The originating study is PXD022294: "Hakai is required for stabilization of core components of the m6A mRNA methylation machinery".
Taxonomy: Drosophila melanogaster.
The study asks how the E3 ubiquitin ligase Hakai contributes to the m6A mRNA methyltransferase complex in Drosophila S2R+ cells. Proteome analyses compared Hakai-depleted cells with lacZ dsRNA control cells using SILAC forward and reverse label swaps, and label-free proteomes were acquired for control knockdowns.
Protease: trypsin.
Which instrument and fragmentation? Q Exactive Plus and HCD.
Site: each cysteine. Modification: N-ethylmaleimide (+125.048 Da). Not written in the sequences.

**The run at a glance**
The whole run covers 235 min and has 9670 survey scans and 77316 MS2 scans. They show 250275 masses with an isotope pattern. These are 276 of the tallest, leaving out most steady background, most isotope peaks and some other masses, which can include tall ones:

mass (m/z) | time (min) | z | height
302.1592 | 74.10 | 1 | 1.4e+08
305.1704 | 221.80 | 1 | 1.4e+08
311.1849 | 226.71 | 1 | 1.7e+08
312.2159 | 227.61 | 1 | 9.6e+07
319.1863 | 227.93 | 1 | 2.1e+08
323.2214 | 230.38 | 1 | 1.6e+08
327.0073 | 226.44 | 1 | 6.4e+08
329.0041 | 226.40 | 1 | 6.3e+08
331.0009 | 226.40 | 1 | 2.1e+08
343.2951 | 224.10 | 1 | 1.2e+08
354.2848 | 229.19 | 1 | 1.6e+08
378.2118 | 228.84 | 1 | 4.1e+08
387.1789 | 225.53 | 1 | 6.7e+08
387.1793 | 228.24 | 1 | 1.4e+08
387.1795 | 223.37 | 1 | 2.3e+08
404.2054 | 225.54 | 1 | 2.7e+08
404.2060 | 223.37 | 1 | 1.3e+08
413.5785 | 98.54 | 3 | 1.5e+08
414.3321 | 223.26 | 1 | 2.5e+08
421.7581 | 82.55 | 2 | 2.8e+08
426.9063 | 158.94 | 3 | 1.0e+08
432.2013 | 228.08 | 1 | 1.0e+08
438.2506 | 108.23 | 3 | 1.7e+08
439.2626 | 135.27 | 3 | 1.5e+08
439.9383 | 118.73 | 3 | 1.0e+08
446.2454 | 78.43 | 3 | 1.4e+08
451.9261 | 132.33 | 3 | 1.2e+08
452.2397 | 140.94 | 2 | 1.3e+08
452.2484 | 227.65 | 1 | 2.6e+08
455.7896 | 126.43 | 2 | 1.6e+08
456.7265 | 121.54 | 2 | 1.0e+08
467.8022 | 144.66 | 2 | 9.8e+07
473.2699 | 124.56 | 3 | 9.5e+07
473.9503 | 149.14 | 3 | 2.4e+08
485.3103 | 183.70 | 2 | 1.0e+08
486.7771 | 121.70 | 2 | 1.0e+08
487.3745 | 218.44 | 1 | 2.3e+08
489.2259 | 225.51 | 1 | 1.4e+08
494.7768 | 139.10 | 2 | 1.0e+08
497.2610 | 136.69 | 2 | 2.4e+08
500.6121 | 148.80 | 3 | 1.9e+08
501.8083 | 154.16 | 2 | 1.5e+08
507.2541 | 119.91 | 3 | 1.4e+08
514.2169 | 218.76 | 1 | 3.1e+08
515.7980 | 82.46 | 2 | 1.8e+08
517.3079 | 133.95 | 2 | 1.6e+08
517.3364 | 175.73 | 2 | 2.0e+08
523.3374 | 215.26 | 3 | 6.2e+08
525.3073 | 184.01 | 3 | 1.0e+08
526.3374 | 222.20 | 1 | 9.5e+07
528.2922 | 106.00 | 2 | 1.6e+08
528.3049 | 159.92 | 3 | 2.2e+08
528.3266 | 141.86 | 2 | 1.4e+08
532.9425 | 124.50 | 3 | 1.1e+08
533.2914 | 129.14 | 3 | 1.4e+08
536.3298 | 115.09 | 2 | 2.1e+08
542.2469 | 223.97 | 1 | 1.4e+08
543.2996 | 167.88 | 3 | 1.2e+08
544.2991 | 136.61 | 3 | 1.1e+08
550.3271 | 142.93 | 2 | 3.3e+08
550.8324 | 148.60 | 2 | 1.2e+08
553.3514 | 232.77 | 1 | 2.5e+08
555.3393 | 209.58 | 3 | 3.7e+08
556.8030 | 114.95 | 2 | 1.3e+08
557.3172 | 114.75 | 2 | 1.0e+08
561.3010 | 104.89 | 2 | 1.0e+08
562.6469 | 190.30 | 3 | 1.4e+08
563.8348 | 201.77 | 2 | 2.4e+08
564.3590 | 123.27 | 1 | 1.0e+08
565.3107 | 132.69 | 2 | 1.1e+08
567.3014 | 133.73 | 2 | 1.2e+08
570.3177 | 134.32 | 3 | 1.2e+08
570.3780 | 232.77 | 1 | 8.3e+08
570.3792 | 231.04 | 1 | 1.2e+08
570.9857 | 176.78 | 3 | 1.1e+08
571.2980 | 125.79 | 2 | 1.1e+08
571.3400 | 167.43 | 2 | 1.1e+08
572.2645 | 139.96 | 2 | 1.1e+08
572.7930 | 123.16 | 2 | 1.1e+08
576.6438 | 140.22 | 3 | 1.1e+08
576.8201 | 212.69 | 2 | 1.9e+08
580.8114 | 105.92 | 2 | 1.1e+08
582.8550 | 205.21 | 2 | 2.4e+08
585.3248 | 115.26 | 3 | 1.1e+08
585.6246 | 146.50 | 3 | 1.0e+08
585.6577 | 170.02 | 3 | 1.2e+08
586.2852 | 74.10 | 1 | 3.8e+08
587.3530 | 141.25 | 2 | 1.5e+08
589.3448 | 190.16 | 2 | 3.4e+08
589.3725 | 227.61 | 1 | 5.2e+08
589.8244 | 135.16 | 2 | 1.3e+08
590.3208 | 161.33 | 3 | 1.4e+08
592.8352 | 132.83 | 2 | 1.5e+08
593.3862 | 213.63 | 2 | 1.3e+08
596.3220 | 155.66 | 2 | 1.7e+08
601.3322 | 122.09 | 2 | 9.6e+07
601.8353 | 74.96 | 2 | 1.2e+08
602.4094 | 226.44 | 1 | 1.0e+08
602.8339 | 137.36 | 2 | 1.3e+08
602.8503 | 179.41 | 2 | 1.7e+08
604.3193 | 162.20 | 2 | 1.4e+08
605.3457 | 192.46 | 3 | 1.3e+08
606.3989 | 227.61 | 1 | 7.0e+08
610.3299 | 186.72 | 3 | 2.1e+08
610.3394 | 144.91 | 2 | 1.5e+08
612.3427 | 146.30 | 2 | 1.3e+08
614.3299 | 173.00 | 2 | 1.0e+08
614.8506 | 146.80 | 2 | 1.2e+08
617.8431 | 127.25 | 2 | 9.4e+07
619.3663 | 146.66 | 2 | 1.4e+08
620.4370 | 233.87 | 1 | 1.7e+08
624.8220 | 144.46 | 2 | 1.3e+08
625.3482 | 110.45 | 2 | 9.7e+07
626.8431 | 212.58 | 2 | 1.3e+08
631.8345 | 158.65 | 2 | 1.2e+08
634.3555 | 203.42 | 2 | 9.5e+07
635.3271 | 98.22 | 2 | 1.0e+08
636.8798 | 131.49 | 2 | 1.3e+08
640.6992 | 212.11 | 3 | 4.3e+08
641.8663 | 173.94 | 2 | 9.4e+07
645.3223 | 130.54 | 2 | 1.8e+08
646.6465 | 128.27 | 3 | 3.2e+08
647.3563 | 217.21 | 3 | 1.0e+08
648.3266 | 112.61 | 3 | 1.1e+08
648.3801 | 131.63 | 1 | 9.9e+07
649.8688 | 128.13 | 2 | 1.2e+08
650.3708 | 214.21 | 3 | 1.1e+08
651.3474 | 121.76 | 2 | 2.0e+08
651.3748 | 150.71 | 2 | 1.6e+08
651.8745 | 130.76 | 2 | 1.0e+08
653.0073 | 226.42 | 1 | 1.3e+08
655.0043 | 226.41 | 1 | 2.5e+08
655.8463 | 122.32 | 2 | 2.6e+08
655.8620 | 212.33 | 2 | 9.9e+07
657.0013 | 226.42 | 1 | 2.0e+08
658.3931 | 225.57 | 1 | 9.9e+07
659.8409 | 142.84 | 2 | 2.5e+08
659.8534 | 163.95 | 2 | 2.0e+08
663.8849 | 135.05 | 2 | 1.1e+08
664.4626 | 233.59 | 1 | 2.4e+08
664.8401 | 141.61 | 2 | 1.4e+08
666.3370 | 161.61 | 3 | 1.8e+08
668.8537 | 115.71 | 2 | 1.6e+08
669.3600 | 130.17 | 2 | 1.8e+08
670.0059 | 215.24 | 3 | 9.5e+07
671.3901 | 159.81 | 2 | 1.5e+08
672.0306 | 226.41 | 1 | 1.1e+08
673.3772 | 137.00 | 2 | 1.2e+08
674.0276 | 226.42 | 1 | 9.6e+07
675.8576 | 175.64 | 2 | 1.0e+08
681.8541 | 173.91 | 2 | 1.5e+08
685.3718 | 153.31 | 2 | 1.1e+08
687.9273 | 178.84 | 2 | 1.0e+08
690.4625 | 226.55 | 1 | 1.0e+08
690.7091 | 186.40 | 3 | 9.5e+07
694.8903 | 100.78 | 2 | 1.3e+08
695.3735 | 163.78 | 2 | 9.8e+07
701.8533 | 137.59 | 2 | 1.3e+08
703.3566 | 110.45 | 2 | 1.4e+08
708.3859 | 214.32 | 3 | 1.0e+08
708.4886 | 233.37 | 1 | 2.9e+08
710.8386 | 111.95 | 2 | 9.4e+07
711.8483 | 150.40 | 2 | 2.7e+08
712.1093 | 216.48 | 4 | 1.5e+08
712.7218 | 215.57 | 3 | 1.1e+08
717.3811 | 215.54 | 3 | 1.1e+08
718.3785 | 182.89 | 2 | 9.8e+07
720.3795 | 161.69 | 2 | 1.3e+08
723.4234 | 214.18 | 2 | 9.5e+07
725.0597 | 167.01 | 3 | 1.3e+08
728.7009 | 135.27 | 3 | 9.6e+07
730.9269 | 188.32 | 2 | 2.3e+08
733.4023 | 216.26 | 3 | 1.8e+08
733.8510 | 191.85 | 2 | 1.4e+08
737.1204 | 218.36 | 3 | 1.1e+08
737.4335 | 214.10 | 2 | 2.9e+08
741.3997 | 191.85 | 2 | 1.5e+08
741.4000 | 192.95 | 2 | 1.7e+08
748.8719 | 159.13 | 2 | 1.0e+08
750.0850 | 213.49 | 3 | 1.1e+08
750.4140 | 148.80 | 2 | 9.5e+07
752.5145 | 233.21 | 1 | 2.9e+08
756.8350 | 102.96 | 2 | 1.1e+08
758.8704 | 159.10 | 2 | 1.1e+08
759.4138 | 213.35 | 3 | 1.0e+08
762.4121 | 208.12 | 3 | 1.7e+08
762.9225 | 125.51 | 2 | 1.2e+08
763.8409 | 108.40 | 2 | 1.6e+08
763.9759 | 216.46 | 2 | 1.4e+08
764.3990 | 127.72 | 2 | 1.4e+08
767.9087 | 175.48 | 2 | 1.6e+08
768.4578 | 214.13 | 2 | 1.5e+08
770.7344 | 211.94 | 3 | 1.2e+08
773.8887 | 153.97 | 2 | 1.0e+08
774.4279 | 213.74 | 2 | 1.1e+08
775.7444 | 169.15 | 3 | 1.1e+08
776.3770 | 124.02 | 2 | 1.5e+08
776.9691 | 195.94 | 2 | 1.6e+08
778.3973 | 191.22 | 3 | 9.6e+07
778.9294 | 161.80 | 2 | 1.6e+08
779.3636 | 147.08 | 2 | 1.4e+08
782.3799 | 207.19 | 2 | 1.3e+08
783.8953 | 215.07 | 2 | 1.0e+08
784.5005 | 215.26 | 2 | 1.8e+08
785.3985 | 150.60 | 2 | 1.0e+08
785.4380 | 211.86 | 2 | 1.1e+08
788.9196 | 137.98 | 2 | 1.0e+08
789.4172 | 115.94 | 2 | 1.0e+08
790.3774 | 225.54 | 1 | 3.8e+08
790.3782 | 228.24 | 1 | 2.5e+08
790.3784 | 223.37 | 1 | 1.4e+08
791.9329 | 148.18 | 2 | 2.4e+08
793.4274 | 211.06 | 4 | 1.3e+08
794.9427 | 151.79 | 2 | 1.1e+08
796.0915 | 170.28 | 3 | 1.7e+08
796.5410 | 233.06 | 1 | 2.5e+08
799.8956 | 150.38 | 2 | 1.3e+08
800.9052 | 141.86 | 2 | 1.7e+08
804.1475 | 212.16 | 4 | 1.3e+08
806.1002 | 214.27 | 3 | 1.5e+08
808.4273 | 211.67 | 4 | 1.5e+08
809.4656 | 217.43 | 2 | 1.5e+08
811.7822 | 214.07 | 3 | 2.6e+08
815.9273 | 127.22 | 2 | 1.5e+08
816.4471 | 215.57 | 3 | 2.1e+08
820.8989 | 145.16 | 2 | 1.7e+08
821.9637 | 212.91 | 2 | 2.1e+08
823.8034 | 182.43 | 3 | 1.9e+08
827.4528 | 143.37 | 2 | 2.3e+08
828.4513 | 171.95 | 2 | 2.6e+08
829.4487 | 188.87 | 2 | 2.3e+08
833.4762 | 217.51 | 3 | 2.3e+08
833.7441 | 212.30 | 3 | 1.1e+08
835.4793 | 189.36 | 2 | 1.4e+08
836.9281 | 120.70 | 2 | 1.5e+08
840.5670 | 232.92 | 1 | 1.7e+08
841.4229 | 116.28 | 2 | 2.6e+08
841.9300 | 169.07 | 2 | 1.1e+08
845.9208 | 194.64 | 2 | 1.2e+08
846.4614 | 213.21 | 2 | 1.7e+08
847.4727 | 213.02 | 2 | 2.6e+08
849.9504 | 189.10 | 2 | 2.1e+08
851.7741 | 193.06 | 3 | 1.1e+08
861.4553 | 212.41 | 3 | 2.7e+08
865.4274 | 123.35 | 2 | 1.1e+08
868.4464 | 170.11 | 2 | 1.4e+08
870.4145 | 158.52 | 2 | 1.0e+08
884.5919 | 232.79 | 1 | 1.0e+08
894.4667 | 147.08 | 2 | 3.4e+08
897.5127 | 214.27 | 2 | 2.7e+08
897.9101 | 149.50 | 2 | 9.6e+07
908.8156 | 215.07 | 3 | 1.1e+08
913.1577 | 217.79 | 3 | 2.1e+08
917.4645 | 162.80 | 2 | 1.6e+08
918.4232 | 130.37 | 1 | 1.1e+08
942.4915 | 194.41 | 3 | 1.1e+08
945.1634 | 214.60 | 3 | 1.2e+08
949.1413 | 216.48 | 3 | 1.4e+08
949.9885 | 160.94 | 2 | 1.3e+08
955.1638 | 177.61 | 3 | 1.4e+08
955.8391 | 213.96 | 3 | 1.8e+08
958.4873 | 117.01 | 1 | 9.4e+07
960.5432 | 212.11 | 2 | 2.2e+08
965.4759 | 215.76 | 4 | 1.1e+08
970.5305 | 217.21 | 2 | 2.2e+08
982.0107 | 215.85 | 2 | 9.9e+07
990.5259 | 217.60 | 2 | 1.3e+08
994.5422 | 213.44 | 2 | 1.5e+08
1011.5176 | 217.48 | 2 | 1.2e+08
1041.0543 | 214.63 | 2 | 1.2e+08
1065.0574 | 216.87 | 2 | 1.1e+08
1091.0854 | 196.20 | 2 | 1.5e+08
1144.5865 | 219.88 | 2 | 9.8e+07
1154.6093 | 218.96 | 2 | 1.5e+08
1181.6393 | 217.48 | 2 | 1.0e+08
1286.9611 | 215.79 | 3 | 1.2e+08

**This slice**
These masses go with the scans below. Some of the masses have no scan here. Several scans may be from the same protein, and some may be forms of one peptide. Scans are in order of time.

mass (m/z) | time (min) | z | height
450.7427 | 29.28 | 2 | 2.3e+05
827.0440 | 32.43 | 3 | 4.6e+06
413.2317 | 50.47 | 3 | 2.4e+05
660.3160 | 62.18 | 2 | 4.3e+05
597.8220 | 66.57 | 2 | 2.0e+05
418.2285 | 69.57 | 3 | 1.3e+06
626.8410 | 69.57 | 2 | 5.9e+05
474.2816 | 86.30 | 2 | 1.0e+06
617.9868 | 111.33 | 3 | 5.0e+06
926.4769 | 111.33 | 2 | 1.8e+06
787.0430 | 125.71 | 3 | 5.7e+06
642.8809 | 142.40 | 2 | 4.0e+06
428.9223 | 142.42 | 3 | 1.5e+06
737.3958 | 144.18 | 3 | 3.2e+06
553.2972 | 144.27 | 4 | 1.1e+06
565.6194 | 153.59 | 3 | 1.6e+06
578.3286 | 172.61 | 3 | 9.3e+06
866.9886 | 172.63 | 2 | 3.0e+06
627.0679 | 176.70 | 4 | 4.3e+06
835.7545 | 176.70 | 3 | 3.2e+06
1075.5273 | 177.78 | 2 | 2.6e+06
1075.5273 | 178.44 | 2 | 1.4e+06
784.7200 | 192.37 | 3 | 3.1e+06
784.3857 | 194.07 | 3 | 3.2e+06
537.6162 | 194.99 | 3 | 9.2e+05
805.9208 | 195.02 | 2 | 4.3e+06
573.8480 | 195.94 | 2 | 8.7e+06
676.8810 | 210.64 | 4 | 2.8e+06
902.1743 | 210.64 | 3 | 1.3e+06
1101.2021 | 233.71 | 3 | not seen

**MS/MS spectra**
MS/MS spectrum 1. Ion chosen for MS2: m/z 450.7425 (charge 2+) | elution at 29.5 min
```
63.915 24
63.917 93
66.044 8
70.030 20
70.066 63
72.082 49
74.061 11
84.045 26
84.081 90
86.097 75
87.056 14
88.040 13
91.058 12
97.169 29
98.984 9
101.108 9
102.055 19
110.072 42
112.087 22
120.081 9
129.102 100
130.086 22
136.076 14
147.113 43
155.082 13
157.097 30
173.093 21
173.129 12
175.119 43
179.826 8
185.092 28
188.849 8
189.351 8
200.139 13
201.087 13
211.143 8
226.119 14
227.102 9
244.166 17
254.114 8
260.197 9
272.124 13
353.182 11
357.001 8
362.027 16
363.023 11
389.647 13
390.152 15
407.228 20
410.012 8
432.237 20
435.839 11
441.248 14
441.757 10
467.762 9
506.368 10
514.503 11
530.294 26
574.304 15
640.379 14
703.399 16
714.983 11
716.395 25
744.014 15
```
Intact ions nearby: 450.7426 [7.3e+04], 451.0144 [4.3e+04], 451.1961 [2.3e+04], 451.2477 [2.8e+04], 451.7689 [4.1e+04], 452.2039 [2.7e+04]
Assignments: y1 +K (147.113), y2 +P (244.166), y6 (530.294), y8 +SV (716.395), y9(2+) +P (407.228), b2 +SP (185.092), b3 +S (272.124), y1-H2O (129.102), y1-NH3 (130.086), b3-H2O (254.114), b4-H2O (353.182), a2 (157.097), imm P (70.066), imm V (72.082), imm T (74.061), imm K-NH3 (84.081), imm K (101.108)
Rank 1: SPSVGGATPK (prob. 0.90)
Source protein: DNA replication licensing factor MCM4 (dpa, Q26454)

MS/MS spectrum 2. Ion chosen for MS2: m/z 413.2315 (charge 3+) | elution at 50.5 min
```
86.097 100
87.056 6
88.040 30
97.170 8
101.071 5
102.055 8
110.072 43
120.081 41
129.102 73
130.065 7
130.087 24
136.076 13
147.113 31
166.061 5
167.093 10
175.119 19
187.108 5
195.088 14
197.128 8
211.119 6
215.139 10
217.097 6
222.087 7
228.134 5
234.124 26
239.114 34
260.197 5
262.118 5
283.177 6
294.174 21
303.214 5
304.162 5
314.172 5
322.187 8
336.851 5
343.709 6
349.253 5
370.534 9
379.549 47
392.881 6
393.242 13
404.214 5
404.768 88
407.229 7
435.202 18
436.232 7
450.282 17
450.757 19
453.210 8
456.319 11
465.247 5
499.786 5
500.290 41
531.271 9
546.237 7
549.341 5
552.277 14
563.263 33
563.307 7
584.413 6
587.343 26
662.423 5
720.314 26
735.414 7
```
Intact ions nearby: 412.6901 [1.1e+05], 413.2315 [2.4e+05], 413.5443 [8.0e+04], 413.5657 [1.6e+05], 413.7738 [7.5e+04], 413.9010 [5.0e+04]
Assignments: y1 +K (147.113), y2 +R (303.214), y3 +F (450.282), y4 +H (587.343), y4(2+) (294.174), y5(2+) +V (343.709), y6(2+) +V (393.242), y7(2+) +D (450.757), y8(2+) +V (500.290), y9(3+) +H (379.549), b2 +TH (239.114), b4 +VD (453.210), b5 +V (552.277), y1-H2O (129.102), y1-NH3 (130.087), b4-H2O (435.202), a2 (211.119), parent-H2O(3+) (407.229), int. VDV (314.172), imm D (88.040), imm H (110.072), imm F (120.081)
Rank 1: THVDVVHFRK (prob. 0.99)
Source protein: DNA replication licensing factor MCM4 (dpa, Q26454)

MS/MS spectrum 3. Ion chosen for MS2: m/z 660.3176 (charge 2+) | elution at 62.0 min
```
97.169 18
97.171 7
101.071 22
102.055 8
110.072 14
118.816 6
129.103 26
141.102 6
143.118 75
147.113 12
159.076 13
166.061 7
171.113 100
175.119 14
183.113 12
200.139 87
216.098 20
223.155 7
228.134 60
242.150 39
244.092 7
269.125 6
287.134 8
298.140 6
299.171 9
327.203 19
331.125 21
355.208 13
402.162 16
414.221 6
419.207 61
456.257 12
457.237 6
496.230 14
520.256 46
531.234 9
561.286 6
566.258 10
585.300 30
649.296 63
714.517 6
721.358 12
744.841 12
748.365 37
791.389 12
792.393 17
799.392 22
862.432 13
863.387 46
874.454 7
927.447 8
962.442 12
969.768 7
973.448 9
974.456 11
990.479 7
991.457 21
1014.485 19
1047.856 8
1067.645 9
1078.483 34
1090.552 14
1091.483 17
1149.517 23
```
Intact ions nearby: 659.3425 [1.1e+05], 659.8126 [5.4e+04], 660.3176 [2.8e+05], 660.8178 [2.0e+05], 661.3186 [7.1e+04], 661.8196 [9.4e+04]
Assignments: y1 +R (175.119), y3 +PM[+15.9949] (419.207), y4 +T (520.256), y5 +E (649.296), y6 +V (748.365), y7 +D (863.387), y8 +Q (991.457), y8(2+) (496.230), y9 +S (1078.483), y10 +A (1149.517), b2 +GI (171.113), b3 +A (242.150), b5 +SQ (457.237), y3-CH4SO (355.208), y4-CH4SO (456.257), y5-CH4SO (585.300), y7-CH4SO (799.392), y8-CH4SO (927.447), y8-H2O (973.448), y9-CH4SO (1014.485), y9-NH3(2+) (531.234), y10-H2O(2+) (566.258), a2 (143.118), int. AS (159.076), int. SQ (216.098), int. QD (244.092), int. ASQ-H2O (269.125), int. ASQ (287.134), int. SQD (331.125), int. ASQD (402.162), imm Q (101.071), imm E (102.055), y8-H2O iso1 (974.456)
Rank 1: GIASQDVETPM[+15.9949]R (prob. 0.99)
Source protein: DNA replication licensing factor MCM4 (dpa, Q26454)
Looks chimeric with: NIVQAAATDNTAK/2 at m/z 658.84, with y1 (147.113), b2 (228.134), b3 (327.203), y8 (791.389), y9 (862.432), y10 (990.479)

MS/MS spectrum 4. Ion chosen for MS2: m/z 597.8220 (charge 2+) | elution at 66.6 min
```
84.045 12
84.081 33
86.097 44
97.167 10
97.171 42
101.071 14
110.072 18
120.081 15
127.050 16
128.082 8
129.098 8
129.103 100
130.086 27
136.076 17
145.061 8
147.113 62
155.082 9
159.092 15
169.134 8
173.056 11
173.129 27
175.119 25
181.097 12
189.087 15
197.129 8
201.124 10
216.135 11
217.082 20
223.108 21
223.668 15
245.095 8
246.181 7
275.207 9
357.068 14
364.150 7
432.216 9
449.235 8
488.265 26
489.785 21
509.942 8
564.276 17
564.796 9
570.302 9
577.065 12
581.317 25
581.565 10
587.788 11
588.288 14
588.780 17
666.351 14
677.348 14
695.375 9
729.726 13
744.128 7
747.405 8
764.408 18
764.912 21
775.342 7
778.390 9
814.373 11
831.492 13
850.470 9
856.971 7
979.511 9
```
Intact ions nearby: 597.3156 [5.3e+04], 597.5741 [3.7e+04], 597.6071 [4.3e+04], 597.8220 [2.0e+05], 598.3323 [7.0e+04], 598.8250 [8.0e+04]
Assignments: y1 +K (147.113), y2 +V (246.181), y7 (831.492), y8(2+) +F (489.785), b2 +SE (217.082), b3 +F (364.150), y1-H2O (129.103), y1-NH3 (130.086), a2 (189.087), imm E-H2O (84.045), imm K-NH3 (84.081), imm L/I (86.097), imm Q (101.071), imm F (120.081)
Rank 1: SEFTDKQLVK (prob. 0.60)
Source protein: DNA replication licensing factor MCM4 (dpa, Q26454), if the peptide is right

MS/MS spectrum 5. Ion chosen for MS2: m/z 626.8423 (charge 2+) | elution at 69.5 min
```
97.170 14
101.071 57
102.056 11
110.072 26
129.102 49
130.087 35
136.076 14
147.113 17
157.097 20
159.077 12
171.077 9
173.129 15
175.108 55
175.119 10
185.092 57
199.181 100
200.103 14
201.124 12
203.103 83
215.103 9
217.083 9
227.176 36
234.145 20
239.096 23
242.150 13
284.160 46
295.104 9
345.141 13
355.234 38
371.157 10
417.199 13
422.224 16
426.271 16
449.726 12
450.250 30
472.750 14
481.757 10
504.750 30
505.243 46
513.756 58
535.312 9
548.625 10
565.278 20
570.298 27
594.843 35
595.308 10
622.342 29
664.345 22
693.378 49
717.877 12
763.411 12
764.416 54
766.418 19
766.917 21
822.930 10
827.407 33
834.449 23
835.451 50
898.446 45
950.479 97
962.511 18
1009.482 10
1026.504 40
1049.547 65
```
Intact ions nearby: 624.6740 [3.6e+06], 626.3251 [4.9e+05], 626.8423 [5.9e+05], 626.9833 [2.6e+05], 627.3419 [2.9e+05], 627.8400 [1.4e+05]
Assignments: y1 +K (147.113), y3 +M[+15.9949]R (450.250), y4 +D (565.278), y5 +V (664.345), y6 +Y (827.407), y7 +A (898.446), y7(2+) (449.726), y8 +Q (1026.504), y8(2+) (513.756), y9(2+) +I (570.298), b2 +LI (227.176), b3 +Q (355.234), b4 +A (426.271), y1-H2O (129.102), y1-NH3 (130.087), y6-CH4SO (763.411), y7-CH4SO (834.449), y8-CH4SO (962.511), y8-NH3 (1009.482), y8-CH4SO(2+) (481.757), y8-H2O(2+) (504.750), y8-NH3(2+) (505.243), a2 (199.181), parent-CH4SO(2+) (594.843), int. QA (200.103), int. VD (215.103), int. IQ (242.150), imm Q (101.071), imm Y (136.076)
Rank 1: LIQAYVDM[+15.9949]RK (prob. 0.99)
Source protein: DNA replication licensing factor MCM4 (dpa, Q26454)

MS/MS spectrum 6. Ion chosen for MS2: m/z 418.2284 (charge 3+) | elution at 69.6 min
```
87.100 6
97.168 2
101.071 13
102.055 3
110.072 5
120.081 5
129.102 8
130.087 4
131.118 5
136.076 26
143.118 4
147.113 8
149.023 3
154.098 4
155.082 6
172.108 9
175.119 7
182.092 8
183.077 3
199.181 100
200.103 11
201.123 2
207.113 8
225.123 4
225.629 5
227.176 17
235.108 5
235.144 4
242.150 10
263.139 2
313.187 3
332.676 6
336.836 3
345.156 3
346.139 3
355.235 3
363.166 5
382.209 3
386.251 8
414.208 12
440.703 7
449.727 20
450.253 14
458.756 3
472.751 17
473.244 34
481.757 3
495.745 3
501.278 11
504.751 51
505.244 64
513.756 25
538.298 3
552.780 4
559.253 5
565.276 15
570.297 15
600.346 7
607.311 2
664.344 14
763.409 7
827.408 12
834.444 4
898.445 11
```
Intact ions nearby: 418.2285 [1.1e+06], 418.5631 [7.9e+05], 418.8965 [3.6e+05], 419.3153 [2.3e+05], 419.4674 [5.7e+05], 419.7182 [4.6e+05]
The same neutral mass as scan 5, at another charge and at about the same time. The peaks in common include scan 5's y3, y4, y5, y6, y7, y7(2+), y8(2+) and y9(2+).
Assignments: y1 +K (147.113), y3 +M[+15.9949]R (450.253), y3(2+) (225.629), y4 +D (565.276), y5 +V (664.344), y5(2+) (332.676), y6 +Y (827.408), y6(2+) (414.208), y7 +A (898.445), y7(2+) (449.727), y8(2+) +Q (513.756), y9(2+) +I (570.297), b2 +LI (227.176), b3 +Q (355.235), y1-H2O (129.102), y1-NH3 (130.087), y3-CH4SO (386.251), y4-CH4SO (501.278), y5-CH4SO (600.346), y6-CH4SO (763.409), y6-CH4SO(2+) (382.209), y7-CH4SO (834.444), y8-CH4SO(2+) (481.757), y8-H2O(2+) (504.751), y8-NH3(2+) (505.244), y9-CH4SO(2+) (538.298), a2 (199.181), int. QA-CO (172.108), int. QA (200.103), int. AY-CO (207.113), int. AY (235.108), int. YV-CO (235.144), int. IQ (242.150), int. YV (263.139), int. IQA (313.187), int. QAY (363.166), imm Q (101.071), imm Y (136.076)
Rank 1: LIQAYVDM[+15.9949]RK (prob. 0.99)
Source protein: DNA replication licensing factor MCM4 (dpa, Q26454)

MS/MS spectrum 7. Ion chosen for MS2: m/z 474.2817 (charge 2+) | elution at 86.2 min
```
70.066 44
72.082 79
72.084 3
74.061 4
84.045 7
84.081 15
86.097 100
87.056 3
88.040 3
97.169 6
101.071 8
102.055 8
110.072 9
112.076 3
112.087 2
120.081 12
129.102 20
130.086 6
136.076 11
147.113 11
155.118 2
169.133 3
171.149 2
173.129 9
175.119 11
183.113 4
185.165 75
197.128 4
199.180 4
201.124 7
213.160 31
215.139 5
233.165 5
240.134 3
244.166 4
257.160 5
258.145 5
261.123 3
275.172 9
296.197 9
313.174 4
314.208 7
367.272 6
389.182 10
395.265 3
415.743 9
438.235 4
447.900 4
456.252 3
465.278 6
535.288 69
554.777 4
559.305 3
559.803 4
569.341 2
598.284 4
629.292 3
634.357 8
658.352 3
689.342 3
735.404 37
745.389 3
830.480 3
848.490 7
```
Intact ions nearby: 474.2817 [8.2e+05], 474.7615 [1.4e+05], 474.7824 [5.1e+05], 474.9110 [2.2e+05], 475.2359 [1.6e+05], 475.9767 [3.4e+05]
Assignments: y1 +K (147.113), y2 +Q (275.172), y3 +Y (438.235), y4 +P (535.288), y5 +V (634.357), y6 +T (735.404), y7 +L (848.490), b2 +VL (213.160), b3 +T (314.208), y1-H2O (129.102), y1-NH3 (130.086), y2-H2O (257.160), y2-NH3 (258.145), y7-H2O (830.480), y7-H2O(2+) (415.743), b3-H2O (296.197), b4-H2O (395.265), a2 (185.165), parent-H2O(2+) (465.278), int. VP-CO (169.133), int. TV-CO (173.129), int. TV-H2O (183.113), int. VP (197.128), int. TV (201.124), int. LT (215.139), int. PY (261.123), int. PYQ (389.182), imm P (70.066), imm V (72.082), imm T (74.061), imm Q-NH3 (84.045), imm K-NH3 (84.081), imm L/I (86.097), imm Q (101.071), imm Y (136.076)
Rank 1: VLTVPYQK (prob. 0.99)
Source protein: DNA replication licensing factor MCM4 (dpa, Q26454)

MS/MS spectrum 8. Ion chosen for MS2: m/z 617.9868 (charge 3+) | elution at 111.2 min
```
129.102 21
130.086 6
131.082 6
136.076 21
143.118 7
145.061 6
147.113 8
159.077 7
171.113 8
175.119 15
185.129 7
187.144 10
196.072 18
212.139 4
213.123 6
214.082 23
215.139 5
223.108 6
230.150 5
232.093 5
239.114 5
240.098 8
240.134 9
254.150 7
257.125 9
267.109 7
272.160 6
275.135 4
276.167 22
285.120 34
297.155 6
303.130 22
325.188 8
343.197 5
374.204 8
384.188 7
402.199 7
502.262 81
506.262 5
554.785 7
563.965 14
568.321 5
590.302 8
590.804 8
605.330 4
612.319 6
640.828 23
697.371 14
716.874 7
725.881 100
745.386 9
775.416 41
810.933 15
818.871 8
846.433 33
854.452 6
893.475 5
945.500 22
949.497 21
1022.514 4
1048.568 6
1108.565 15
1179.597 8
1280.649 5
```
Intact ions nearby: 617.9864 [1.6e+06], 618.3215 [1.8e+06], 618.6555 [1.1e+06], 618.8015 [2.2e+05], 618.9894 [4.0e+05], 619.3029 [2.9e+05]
Assignments: y1 +R (175.119), y2 +T (276.167), y4 +PE (502.262), y6 +KD (745.386), y7 +T (846.433), y8 +V (945.500), y9 +Y (1108.565), y9(2+) (554.785), y10 +A (1179.597), y10(2+) (590.302), y11 +T (1280.649), y11(2+) (640.828), y12(2+) +L (697.371), y13(2+) +G (725.881), y14(2+) +V (775.416), y15(2+) +A (810.933), y16(2+) +S (854.452), b2 +GS (145.061), b3 +S (232.093), b4 +A (303.130), b5 +V (402.199), y13-H2O(2+) (716.874), b3-H2O (214.082), b4-H2O (285.120), b5-H2O (384.188), a4 (275.135), a5 (374.204), int. SA-CO (131.082), int. AV-CO (143.118), int. SA (159.077), int. AV (171.113), int. LT-CO (187.144), int. TK-H2O (212.139), int. LT (215.139), int. TK (230.150), int. GLT-H2O (254.150), int. GLT (272.160), int. GLTA (343.197), imm Y (136.076), y10(2+) iso1 (590.804)
Rank 1: GSSAVGLTAYVTKDPETR (prob. 0.99)
Source protein: DNA replication licensing factor MCM4 (dpa, Q26454)

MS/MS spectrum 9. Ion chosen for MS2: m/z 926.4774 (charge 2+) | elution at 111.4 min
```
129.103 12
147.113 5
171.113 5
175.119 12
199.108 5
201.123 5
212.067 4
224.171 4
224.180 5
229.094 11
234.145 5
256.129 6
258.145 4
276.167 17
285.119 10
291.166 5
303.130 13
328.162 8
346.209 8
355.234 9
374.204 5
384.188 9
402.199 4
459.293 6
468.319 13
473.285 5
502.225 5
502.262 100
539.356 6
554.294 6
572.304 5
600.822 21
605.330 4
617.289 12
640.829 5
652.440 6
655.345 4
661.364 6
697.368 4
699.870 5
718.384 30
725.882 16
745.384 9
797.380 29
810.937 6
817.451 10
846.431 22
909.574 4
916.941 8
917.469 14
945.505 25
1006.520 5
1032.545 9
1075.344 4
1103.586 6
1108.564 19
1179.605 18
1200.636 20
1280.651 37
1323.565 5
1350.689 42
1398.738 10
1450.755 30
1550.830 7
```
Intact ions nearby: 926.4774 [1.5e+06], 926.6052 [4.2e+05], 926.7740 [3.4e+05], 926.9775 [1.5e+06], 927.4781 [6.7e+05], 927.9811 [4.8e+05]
The same neutral mass as scan 8, at another charge and at about the same time. Recurring here: that scan's y8, y9, y10, y11, y11(2+), y12(2+), y13(2+) and y15(2+).
Assignments: y1 +R (175.119), y2 +T (276.167), y4 +PE (502.262), y5 +D (617.289), y6 +K (745.384), y7 +T (846.431), y8 +V (945.505), y9 +Y (1108.564), y10 +A (1179.605), y11 +T (1280.651), y11(2+) (640.829), y12(2+) +L (697.368), y13 +G (1450.755), y13(2+) (725.882), y15(2+) +AV (810.937), b4 (303.130), b5 +V (402.199), b7 +GL (572.304), b11 (1006.520), b14 +TKD (1350.689), b4-H2O (285.119), b5-H2O (384.188), b7-H2O (554.294), b8-H2O (655.345), a5 (374.204), parent-H2O(2+) (917.469), int. AV (171.113), int. VT (201.123), int. SAV (258.145)
Rank 1: GSSAVGLTAYVTKDPETR (prob. 0.99)
Source protein: DNA replication licensing factor MCM4 (dpa, Q26454)

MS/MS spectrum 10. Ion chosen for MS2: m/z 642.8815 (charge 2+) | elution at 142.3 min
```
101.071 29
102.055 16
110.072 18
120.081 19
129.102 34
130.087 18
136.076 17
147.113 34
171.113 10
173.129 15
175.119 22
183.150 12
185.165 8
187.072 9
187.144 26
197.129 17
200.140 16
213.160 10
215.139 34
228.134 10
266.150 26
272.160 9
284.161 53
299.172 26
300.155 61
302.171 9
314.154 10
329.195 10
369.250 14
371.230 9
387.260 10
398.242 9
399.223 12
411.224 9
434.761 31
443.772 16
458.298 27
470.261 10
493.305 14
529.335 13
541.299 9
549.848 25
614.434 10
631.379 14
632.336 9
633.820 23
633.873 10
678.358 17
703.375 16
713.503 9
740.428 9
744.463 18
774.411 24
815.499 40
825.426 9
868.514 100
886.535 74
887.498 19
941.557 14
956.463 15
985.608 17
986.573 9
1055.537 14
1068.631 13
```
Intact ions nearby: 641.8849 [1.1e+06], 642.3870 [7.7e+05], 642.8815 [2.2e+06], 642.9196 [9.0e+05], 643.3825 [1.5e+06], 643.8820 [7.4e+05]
Assignments: y1 +K (147.113), y5 (631.379), y6 +I (744.463), y7 +A (815.499), y8 +A (886.535), y8(2+) (443.772), y9 +V (985.608), y9(2+) (493.305), y10(2+) +L (549.848), b2 +AD (187.072), b3 +L (300.155), b4 +V (399.223), b5 +A (470.261), b6 +A (541.299), y1-H2O (129.102), y1-NH3 (130.087), a3 (272.160), a4 (371.230), parent-H2O(2+) (633.873), int. VA (171.113), int. LV-CO (185.165), int. NL-CO (200.140), int. LV (213.160), int. NL (228.134), imm E (102.055)
Rank 1: ADLVAAIKENLK (prob. 0.99)
Source protein: DNA replication licensing factor MCM4 (dpa, Q26454)
Looks chimeric with: QTVMFSATFPR/2 at m/z 642.83, with y1 (175.119), y6 (678.358), y7 (825.426), y8 (956.463), y9 (1055.537)

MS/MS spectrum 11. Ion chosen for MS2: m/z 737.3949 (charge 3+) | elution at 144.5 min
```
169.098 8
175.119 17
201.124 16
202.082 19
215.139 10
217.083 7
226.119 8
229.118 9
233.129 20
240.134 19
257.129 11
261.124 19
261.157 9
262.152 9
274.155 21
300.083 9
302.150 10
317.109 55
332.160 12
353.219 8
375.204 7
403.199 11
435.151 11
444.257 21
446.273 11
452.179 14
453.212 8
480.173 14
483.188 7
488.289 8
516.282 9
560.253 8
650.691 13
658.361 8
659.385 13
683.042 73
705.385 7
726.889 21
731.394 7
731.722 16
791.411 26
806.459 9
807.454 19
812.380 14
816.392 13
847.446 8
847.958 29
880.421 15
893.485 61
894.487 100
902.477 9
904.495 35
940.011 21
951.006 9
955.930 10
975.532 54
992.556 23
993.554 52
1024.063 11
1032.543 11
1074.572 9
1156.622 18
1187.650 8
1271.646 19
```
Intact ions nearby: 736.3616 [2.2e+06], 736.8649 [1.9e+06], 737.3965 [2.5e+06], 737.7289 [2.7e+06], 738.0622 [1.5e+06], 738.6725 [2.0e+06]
Assignments: y7 (847.446), y9 +QV (1074.572), y10 +I (1187.650), y11(2+) +Q (658.361), y12(2+) +H (726.889), y13(2+) +E (791.411), y14(2+) +L (847.958), y15(2+) +L (904.495), y16(2+) +A (940.011), y17(2+) +A (975.532), y17(3+) (650.691), y18(2+) +P (1024.063), y18(3+) (683.042), b2 +YP (261.124), b3 +A (332.160), b4 +A (403.199), b5 +L (516.282), b18(2+) (1032.543), a2 (233.129), a4 (375.204), a5 (488.289), parent-H2O(3+) (731.394), parent-NH3(3+) (731.722), int. PAA (240.134), int. PAAL (353.219)
Rank 1: YPAALLEHQIQVRPFNADK (prob. 0.99)
Source protein: DNA replication licensing factor MCM4 (dpa, Q26454)

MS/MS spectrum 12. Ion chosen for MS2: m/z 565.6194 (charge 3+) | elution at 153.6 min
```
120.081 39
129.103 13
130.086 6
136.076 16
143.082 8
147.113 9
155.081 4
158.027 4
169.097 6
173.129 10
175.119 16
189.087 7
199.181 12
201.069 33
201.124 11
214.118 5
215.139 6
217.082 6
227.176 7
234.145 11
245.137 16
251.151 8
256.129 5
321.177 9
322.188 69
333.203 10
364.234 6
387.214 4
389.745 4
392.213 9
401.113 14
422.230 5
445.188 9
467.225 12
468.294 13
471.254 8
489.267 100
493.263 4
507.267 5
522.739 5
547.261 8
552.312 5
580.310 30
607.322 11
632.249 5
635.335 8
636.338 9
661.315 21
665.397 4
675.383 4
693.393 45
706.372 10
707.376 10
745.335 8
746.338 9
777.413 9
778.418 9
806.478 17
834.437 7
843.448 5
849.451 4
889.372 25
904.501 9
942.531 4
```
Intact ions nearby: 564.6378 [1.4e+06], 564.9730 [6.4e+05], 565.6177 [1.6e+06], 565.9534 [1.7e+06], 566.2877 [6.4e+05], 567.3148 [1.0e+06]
Assignments: y1 +K (147.113), y2 +S (234.145), y4 +GT (392.213), y5 +P (489.267), y5(2+) (245.137), y7 +GD (661.315), y8 +C (889.372), y8(2+) (445.188), b2 +SE (217.082), b4 +IH (467.225), b5 +L (580.310), b6 +L (693.393), b7 +L (806.478), y1-H2O (129.103), y1-NH3 (130.086), y5-H2O (471.254), b6-H2O (675.383), a2 (189.087), a5 (552.312), a6 (665.397), int. PG (155.081), int. LL-CO (199.181), int. LL (227.176), int. IH (251.151), int. PGT (256.129), int. IHL (364.234), int. CGD (401.113)
Rank 1: SEIHLLLCGDPGTSK (prob. 0.99)
Source protein: DNA replication licensing factor MCM4 (dpa, Q26454)

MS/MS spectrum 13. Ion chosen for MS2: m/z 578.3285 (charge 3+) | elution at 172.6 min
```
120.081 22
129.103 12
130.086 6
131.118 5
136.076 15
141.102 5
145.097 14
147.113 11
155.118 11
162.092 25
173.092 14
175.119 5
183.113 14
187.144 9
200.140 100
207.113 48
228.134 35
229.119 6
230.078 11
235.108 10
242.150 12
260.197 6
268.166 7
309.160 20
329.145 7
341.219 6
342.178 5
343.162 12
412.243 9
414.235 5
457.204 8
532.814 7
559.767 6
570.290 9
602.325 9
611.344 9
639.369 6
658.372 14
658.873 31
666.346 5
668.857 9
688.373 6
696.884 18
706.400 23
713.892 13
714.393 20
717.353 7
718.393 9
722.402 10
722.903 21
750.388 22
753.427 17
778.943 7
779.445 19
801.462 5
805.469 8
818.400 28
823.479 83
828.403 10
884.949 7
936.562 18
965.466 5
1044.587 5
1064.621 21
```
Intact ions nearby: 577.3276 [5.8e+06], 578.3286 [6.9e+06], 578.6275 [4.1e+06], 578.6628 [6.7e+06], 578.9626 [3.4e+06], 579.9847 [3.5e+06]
Assignments: y1 +R (175.119), y7 (823.479), y7(2+) (412.243), y8 +L (936.562), y9 +Q (1064.621), y9(2+) (532.814), y11(2+) +NV (639.369), y12(2+) +D (696.884), y13(2+) +I (753.427), b2 +NI (228.134), b3 +I (341.219), b5 +DN (570.290), y7-H2O (805.469), y12-NH3(2+) (688.373), y14-NH3(2+) (801.462), a2 (200.140), int. DNV (329.145), int. NVQ (342.178), int. IDN (343.162), int. DNVQ (457.204)
Rank 1: NIIDNVQLPHTLLSR (prob. 0.99)
Source protein: DNA replication licensing factor MCM4 (dpa, Q26454)

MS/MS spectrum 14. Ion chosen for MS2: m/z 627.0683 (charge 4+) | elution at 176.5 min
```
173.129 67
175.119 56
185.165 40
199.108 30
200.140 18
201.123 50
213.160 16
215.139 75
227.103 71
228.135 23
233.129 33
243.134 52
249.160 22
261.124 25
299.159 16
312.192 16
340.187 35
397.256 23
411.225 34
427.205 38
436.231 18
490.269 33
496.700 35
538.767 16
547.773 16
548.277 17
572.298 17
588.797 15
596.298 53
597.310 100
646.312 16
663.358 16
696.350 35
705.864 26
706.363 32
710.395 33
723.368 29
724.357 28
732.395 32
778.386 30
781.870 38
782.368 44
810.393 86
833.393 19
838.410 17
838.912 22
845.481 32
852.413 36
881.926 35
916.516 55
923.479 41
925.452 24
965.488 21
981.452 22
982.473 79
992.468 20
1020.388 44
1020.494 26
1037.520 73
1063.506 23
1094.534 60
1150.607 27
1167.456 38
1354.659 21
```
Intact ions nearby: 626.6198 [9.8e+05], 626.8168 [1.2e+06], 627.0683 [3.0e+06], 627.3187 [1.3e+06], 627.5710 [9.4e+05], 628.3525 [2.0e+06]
Assignments: y3 +HLK (397.256), y5 +CA (696.350), y6 +N (810.393), y7 +L (923.479), y8 +N (1037.520), y9 +L (1150.607), y11(2+) +PY (705.864), b2 +LE (243.134), b6 (723.368), b8 +LE (965.488), b9 +E (1094.534), b9(2+) (547.773), b10(2+) +P (596.298), b11 +Y (1354.659), y8-NH3 (1020.494), b9-H2O(2+) (538.767), a2 (215.139), b9(2+) iso1 (548.277), y11(2+) iso1 (706.363)
Rank 1: LEEIHTLEEPYLNLNCAHLK via the M+1 peak (prob. 0.99)
Source protein: DNA replication licensing factor MCM4 (dpa, Q26454)

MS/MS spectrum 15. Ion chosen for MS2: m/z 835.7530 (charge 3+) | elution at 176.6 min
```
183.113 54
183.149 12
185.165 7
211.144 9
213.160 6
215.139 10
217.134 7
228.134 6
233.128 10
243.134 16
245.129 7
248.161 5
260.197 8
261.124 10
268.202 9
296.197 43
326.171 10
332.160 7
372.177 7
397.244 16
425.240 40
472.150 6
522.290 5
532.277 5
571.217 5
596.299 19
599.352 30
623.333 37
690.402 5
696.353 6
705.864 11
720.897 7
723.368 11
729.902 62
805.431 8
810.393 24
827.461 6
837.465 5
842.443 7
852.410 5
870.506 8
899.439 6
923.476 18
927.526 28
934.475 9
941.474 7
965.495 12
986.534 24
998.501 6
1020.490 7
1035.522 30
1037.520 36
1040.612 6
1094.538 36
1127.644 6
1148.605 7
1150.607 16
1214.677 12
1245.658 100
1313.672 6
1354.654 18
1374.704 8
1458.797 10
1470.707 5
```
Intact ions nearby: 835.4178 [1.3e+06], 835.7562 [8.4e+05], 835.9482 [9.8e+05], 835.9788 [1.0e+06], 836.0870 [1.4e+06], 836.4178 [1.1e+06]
Assignments: y2 +LK (260.197), y5 +CAH (696.353), y6 +N (810.393), y7 +L (923.476), y8 +N (1037.520), y9 +L (1150.607), y10 +Y (1313.672), y11(2+) +P (705.864), b2 +LE (243.134), b3 +E (372.177), b6 +IHT (723.368), b8 +LE (965.495), b9 +E (1094.538), b10(2+) +P (596.299), b11 +Y (1354.654), y8-NH3 (1020.490), a2 (215.139)
Rank 1: LEEIHTLEEPYLNLNCAHLK via the M+1 peak (prob. 0.99)
Source protein: DNA replication licensing factor MCM4 (dpa, Q26454)

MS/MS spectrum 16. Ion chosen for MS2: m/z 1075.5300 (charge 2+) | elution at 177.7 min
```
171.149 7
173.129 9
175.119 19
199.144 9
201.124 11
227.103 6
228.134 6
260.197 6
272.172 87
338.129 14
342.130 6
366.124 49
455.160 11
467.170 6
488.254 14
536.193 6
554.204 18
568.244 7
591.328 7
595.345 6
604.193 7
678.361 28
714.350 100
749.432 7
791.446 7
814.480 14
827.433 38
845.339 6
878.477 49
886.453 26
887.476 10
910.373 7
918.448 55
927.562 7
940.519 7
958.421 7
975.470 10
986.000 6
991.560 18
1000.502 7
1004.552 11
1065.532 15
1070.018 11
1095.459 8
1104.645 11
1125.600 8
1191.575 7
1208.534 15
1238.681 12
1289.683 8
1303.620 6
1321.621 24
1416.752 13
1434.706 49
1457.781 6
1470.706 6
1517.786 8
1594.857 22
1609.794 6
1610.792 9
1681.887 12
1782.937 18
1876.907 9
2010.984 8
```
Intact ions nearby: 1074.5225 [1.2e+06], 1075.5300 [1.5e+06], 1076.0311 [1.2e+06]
Assignments: y1 +R (175.119), y5 (591.328), y6 +S (678.361), y7 +I (791.446), y8 +S (878.477), y9 +I (991.560), y10 +L (1104.645), y14 (1609.794), y16(2+) +PE (918.448), y17(2+) +N (975.470), b2 +SL (201.124), y8-CH4SO (814.480), y9-CH4SO (927.562), y16-CH4SO(2+) (886.453), a2 (173.129), int. PED (342.130), int. PEDM[+15.9949]D (604.193), y14 iso1 (1610.792)
Rank 1: SLNPEDM[+15.9949]DQLISISGM[+15.9949]VIR (prob. 0.99)
Source protein: DNA replication licensing factor MCM4 (dpa, Q26454)

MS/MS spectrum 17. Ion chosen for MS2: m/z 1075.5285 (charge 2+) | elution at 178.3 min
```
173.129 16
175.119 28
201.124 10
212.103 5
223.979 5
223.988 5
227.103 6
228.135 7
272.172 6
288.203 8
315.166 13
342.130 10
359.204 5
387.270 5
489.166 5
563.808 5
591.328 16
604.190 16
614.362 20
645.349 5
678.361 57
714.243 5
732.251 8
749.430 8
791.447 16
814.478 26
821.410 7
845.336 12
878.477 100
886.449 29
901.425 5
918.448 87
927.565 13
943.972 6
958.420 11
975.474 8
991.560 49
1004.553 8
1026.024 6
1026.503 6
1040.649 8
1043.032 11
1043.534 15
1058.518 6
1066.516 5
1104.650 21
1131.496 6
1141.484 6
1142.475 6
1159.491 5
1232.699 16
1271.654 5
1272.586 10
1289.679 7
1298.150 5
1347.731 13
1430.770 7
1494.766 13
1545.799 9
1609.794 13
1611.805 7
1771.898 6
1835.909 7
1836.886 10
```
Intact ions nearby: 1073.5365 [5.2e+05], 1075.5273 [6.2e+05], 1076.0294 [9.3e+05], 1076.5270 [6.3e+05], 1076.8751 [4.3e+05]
Same precursor as scan 16. Recurring here: that scan's y6, y7, y8, y9, y10, y14, y16(2+) and y17(2+).
Assignments: y1 +R (175.119), y2 +I (288.203), y3 +V (387.270), y5 +GM[+15.9949] (591.328), y6 +S (678.361), y7 +I (791.447), y8 +S (878.477), y9 +I (991.560), y10 +L (1104.650), y11 +Q (1232.699), y12 +D (1347.731), y13 +M[+15.9949] (1494.766), y14 +D (1609.794), y16(2+) +PE (918.448), y17(2+) +N (975.474), b2 +SL (201.124), b3 +N (315.166), b10 (1159.491), b11 +I (1272.586), y6-CH4SO (614.362), y8-CH4SO (814.478), y9-CH4SO (927.565), y10-CH4SO (1040.649), y13-CH4SO (1430.770), y14-CH4SO (1545.799), y16-CH4SO (1771.898), y16-CH4SO(2+) (886.449), b10-H2O (1141.484), b10-NH3 (1142.475), a2 (173.129), a10 (1131.496), parent-CH4SO(2+) (1043.534), parent-H2O(2+) (1066.516), int. NP (212.103), int. PE (227.103), int. LN (228.135), int. PED (342.130), int. PEDM[+15.9949] (489.166), int. PEDM[+15.9949]D (604.190), int. PEDM[+15.9949]DQ (732.251)
Rank 1: SLNPEDM[+15.9949]DQLISISGM[+15.9949]VIR (prob. 0.99)
Source protein: DNA replication licensing factor MCM4 (dpa, Q26454)

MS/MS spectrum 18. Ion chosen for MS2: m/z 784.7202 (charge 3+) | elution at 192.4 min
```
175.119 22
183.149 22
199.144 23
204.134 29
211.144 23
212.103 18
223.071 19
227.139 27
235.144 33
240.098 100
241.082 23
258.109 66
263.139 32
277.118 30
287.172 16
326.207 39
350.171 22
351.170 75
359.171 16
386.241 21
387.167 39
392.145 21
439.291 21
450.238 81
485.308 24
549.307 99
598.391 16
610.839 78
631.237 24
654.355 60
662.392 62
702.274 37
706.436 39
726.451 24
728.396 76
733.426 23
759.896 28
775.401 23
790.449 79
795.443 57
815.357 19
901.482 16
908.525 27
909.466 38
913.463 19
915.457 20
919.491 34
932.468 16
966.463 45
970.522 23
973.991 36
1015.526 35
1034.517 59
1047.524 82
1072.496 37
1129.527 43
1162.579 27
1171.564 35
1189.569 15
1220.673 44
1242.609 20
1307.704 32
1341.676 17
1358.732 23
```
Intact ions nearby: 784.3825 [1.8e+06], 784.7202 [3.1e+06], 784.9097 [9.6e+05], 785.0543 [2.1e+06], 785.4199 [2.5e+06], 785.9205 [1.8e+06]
Assignments: y2 +GK (204.134), y3 +M[+15.9949] (351.170), y4 +V (450.238), y5 +V (549.307), y6 +I (662.392), y7 +A (733.426), y8 +G (790.449), y9 +E (919.491), y10 +D (1034.517), y11 +Q (1162.579), y14(2+) +KEV (759.896), y17(2+) +DAL (909.466), y18(2+) +E (973.991), y19(2+) +F (1047.524), b2 +EQ (258.109), b10 (1189.569), y3-CH4SO (287.172), y4-CH4SO (386.241), y5-CH4SO (485.308), y6-CH4SO (598.391), y8-CH4SO (726.451), y9-H2O (901.482), y10-CH4SO (970.522), y19-CH4SO(2+) (1015.526), b2-H2O (240.098), b2-NH3 (241.082), b3-H2O (387.167), b5-H2O (631.237), b6-H2O (702.274), b7-H2O (815.357), b9-H2O (1072.496), b10-H2O (1171.564), int. VV (199.144), int. FE (277.118), int. FED (392.145)
Rank 1: EQFEDALKEVQDEGAIVVM[+15.9949]GK via the M+1 peak (prob. 0.99)
Source protein: DNA replication licensing factor MCM4 (dpa, Q26454)

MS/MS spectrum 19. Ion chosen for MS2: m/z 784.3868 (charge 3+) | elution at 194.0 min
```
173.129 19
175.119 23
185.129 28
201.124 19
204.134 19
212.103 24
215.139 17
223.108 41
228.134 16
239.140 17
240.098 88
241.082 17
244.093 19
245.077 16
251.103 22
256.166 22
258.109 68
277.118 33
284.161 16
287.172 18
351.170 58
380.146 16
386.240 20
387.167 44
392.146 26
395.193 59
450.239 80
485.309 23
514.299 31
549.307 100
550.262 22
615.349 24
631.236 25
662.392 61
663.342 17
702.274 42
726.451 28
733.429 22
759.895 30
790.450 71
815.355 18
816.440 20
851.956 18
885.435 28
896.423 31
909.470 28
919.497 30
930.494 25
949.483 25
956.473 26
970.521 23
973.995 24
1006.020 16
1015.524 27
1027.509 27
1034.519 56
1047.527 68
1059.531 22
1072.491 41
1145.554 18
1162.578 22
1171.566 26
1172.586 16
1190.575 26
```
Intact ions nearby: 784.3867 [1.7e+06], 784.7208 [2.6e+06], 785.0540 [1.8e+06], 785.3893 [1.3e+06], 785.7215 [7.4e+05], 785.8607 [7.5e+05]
Assignments: y2 +GK (204.134), y3 +M[+15.9949] (351.170), y4 +V (450.239), y5 +V (549.307), y6 +I (662.392), y7 +A (733.429), y8 +G (790.450), y9 +E (919.497), y10 +D (1034.519), y11 +Q (1162.578), y14(2+) +KEV (759.895), y15(2+) +L (816.440), y16(2+) +A (851.956), y17(2+) +D (909.470), y18(2+) +E (973.995), y19(2+) +F (1047.527), b2 +EQ (258.109), y3-CH4SO (287.172), y4-CH4SO (386.240), y5-CH4SO (485.309), y8-CH4SO (726.451), y10-CH4SO (970.521), y11-NH3 (1145.554), y19-CH4SO(2+) (1015.524), b2-H2O (240.098), b2-NH3 (241.082), b3-H2O (387.167), b5-H2O (631.236), b6-H2O (702.274), b7-H2O (815.355), b9-H2O (1072.491), b10-H2O (1171.566), int. AL (185.129), int. VQ (228.134), int. QD (244.093), int. ED (245.077), int. FE (277.118), int. FED (392.146)
Rank 1: EQFEDALKEVQDEGAIVVM[+15.9949]GK (prob. 0.99)
Source protein: DNA replication licensing factor MCM4 (dpa, Q26454)

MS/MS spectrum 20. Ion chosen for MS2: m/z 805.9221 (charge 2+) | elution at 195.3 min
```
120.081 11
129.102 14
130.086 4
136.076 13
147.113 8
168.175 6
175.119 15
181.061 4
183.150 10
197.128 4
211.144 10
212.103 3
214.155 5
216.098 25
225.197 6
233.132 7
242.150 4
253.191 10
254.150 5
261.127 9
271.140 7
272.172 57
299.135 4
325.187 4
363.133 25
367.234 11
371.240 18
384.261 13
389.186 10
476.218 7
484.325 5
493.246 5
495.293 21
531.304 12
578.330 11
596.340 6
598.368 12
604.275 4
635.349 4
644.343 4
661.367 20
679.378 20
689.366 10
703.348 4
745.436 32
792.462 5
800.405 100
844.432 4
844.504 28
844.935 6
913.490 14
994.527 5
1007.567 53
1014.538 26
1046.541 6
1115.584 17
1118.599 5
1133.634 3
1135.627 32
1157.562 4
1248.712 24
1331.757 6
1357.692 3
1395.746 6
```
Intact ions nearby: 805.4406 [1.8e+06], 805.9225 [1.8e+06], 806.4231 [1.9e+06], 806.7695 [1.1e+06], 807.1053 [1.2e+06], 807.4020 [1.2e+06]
Assignments: y1 +R (175.119), y2 +P (272.172), y3 +V (371.240), y4 +L (484.325), y5 +N (598.368), y6 +F (745.436), y7 +V (844.504), y8 +Y (1007.567), y9 +Q (1135.627), y10 +L (1248.712), y11 +M[+15.9949] (1395.746), b2 +SQ (216.098), b3 +M[+15.9949] (363.133), b4 +L (476.218), b5 +Q (604.275), y9-NH3 (1118.599), y11-CH4SO (1331.757), b3-CH4SO (299.135), int. VP (197.128), int. LQ-CO (214.155), int. M[+15.9949]L-CO (233.132), int. LQ (242.150), int. M[+15.9949]L (261.127), int. QM[+15.9949]L (389.186), imm F (120.081), imm Y (136.076)
Rank 1: SQM[+15.9949]LQYVFNLVPR (prob. 0.99)
Source protein: DNA replication licensing factor MCM4 (dpa, Q26454)

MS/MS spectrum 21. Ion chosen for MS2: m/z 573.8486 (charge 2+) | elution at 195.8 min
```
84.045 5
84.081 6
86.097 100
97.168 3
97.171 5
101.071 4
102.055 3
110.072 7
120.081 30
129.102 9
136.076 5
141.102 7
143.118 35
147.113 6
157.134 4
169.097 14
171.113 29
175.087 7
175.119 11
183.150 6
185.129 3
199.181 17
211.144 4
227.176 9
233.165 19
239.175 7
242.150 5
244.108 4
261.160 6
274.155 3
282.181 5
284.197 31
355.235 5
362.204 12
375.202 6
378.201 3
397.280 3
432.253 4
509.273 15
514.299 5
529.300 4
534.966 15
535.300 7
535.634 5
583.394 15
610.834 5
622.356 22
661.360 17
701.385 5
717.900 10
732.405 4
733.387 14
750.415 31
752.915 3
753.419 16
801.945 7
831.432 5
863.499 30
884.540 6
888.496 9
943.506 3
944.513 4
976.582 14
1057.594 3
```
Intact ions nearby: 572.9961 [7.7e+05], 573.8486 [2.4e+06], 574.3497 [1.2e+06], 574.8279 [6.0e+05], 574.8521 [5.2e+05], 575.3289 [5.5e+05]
Assignments: y1 +K (147.113), y4 +GGT (362.204), y5 +F (509.273), y6 +L (622.356), y7 +Q (750.415), y8 +L (863.499), y8(2+) (432.253), y9 +L (976.582), b2 +GI (171.113), b3 +L (284.197), b4 +L (397.280), y1-H2O (129.102), y7-H2O (732.405), y7-NH3 (733.387), a2 (143.118), int. IL-CO (199.181), int. IL (227.176), int. LF-CO (233.165), int. LQ (242.150), int. LF (261.160), int. LLQ (355.235), int. LFGG (375.202), imm Q-NH3 (84.045), imm K-NH3 (84.081), imm L/I (86.097), imm Q (101.071), imm F (120.081)
Rank 1: GILLQLFGGTK (prob. 0.99)
Source protein: DNA replication licensing factor MCM4 (dpa, Q26454)

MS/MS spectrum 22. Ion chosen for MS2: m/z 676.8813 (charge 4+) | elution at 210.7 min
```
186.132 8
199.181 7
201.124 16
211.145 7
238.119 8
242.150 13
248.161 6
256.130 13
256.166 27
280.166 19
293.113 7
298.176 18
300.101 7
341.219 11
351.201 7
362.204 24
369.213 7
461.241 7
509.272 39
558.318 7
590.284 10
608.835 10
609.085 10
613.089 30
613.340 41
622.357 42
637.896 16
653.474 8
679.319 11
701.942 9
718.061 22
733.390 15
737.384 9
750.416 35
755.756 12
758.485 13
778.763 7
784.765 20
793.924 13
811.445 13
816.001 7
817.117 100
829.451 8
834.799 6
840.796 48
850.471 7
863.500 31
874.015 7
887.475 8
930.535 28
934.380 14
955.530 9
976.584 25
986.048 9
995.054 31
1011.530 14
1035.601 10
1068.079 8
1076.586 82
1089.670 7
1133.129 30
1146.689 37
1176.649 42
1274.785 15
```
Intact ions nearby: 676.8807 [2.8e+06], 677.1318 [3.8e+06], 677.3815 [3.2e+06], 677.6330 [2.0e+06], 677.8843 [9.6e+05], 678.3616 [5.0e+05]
Against scan 21, this peptide measures about 1557.81 Da heavier. Recurring here: scan 21's y4, y5, y6, y7, y8 and y9.
Assignments: y2 +TK (248.161), y4 +GG (362.204), y5 +F (509.272), y6 +L (622.357), y7 +Q (750.416), y8 +L (863.500), y9 +L (976.584), y10 +I (1089.670), y11 +G (1146.689), y12 +K (1274.785), y12(2+) (637.896), y13(2+) +K (701.942), y14(2+) +I (758.485), y15(2+) +D (816.001), y17(2+) +ND (930.535), y18(2+) +E (995.054), y19(2+) +Y (1076.586), y19(3+) (718.061), y20(2+) +I (1133.129), y20(3+) (755.756), y21(2+) +S (1176.649), y21(3+) (784.765), y22(3+) +P (817.117), y22(4+) (613.089), y23(3+) +A (840.796), b3 +AIA (256.166), y7-NH3 (733.390), y18-H2O(2+) (986.048), y19-NH3(2+) (1068.079), int. SI (201.124), int. APS-H2O (238.119), int. LQ (242.150), int. APS (256.130), int. PSI-H2O (280.166), int. YE (293.113), int. PSI (298.176), int. IAPS (369.213), int. PSIY (461.241), int. PSIYE (590.284), y22(4+) iso1 (613.340)
Rank 1: AIAPSIYENDDIKKGILLQLFGGTK (prob. 0.99)
Source protein: DNA replication licensing factor MCM4 (dpa, Q26454)

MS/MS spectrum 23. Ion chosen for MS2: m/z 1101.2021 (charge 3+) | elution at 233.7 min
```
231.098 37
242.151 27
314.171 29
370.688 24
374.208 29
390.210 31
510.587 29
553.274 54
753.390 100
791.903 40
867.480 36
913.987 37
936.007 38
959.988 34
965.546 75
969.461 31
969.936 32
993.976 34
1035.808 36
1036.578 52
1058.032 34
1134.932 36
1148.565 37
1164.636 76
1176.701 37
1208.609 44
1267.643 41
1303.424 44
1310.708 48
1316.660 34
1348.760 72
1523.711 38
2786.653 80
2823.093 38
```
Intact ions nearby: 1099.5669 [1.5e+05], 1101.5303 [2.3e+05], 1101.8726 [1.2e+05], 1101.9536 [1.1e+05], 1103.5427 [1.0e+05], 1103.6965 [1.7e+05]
Assignments: none
Rank 1: no peptide assigned

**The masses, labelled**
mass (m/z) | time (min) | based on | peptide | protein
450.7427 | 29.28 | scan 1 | SPSVGGATPK | dpa
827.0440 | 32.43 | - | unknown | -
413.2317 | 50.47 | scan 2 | THVDVVHFRK | dpa
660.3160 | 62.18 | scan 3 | GIASQDVETPM[+15.9949]R | dpa
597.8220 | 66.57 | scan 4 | SEFTDKQLVK (uncertain) | dpa, if the peptide is right
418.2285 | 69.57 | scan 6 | LIQAYVDM[+15.9949]RK | dpa
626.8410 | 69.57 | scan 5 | LIQAYVDM[+15.9949]RK | dpa
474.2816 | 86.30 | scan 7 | VLTVPYQK | dpa
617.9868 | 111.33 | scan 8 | GSSAVGLTAYVTKDPETR | dpa
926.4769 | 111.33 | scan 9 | GSSAVGLTAYVTKDPETR | dpa
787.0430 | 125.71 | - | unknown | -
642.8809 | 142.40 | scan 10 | ADLVAAIKENLK | dpa
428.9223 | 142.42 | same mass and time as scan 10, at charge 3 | ADLVAAIKENLK | dpa
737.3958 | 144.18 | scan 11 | YPAALLEHQIQVRPFNADK | dpa
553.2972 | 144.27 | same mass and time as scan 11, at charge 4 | YPAALLEHQIQVRPFNADK | dpa
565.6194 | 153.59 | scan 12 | SEIHLLLCGDPGTSK | dpa
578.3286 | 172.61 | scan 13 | NIIDNVQLPHTLLSR | dpa
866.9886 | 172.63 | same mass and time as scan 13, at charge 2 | NIIDNVQLPHTLLSR | dpa
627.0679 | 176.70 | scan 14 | LEEIHTLEEPYLNLNCAHLK via the M+1 peak | dpa
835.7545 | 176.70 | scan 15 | LEEIHTLEEPYLNLNCAHLK via the M+1 peak | dpa
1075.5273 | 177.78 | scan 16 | SLNPEDM[+15.9949]DQLISISGM[+15.9949]VIR | dpa
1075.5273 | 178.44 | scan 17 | SLNPEDM[+15.9949]DQLISISGM[+15.9949]VIR | dpa
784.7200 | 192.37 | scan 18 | EQFEDALKEVQDEGAIVVM[+15.9949]GK via the M+1 peak | dpa
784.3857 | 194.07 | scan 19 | EQFEDALKEVQDEGAIVVM[+15.9949]GK | dpa
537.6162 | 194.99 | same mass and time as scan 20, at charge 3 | SQM[+15.9949]LQYVFNLVPR | dpa
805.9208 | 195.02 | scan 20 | SQM[+15.9949]LQYVFNLVPR | dpa
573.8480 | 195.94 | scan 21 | GILLQLFGGTK | dpa
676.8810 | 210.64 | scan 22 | AIAPSIYENDDIKKGILLQLFGGTK | dpa
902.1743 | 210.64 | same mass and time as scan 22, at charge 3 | AIAPSIYENDDIKKGILLQLFGGTK | dpa
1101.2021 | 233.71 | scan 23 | unknown | -

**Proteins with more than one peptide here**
- Scans 1, 2, 3, 5, 6, 7, 8, 9, 10, 11, 12, 13, 14, 15, 16, 17, 18, 19, 20, 21 and 22: 16 peptides of DNA replication licensing factor MCM4 (dpa, Q26454). These scans cover residues 7-16, 25-36, 200-219, 252-270, 276-294, 417-426, 467-491, 504-531, 539-556, 631-645, 712-721, 801-812, 817-824 and 840-860 of its 866 residues. Scan 4 may belong here too.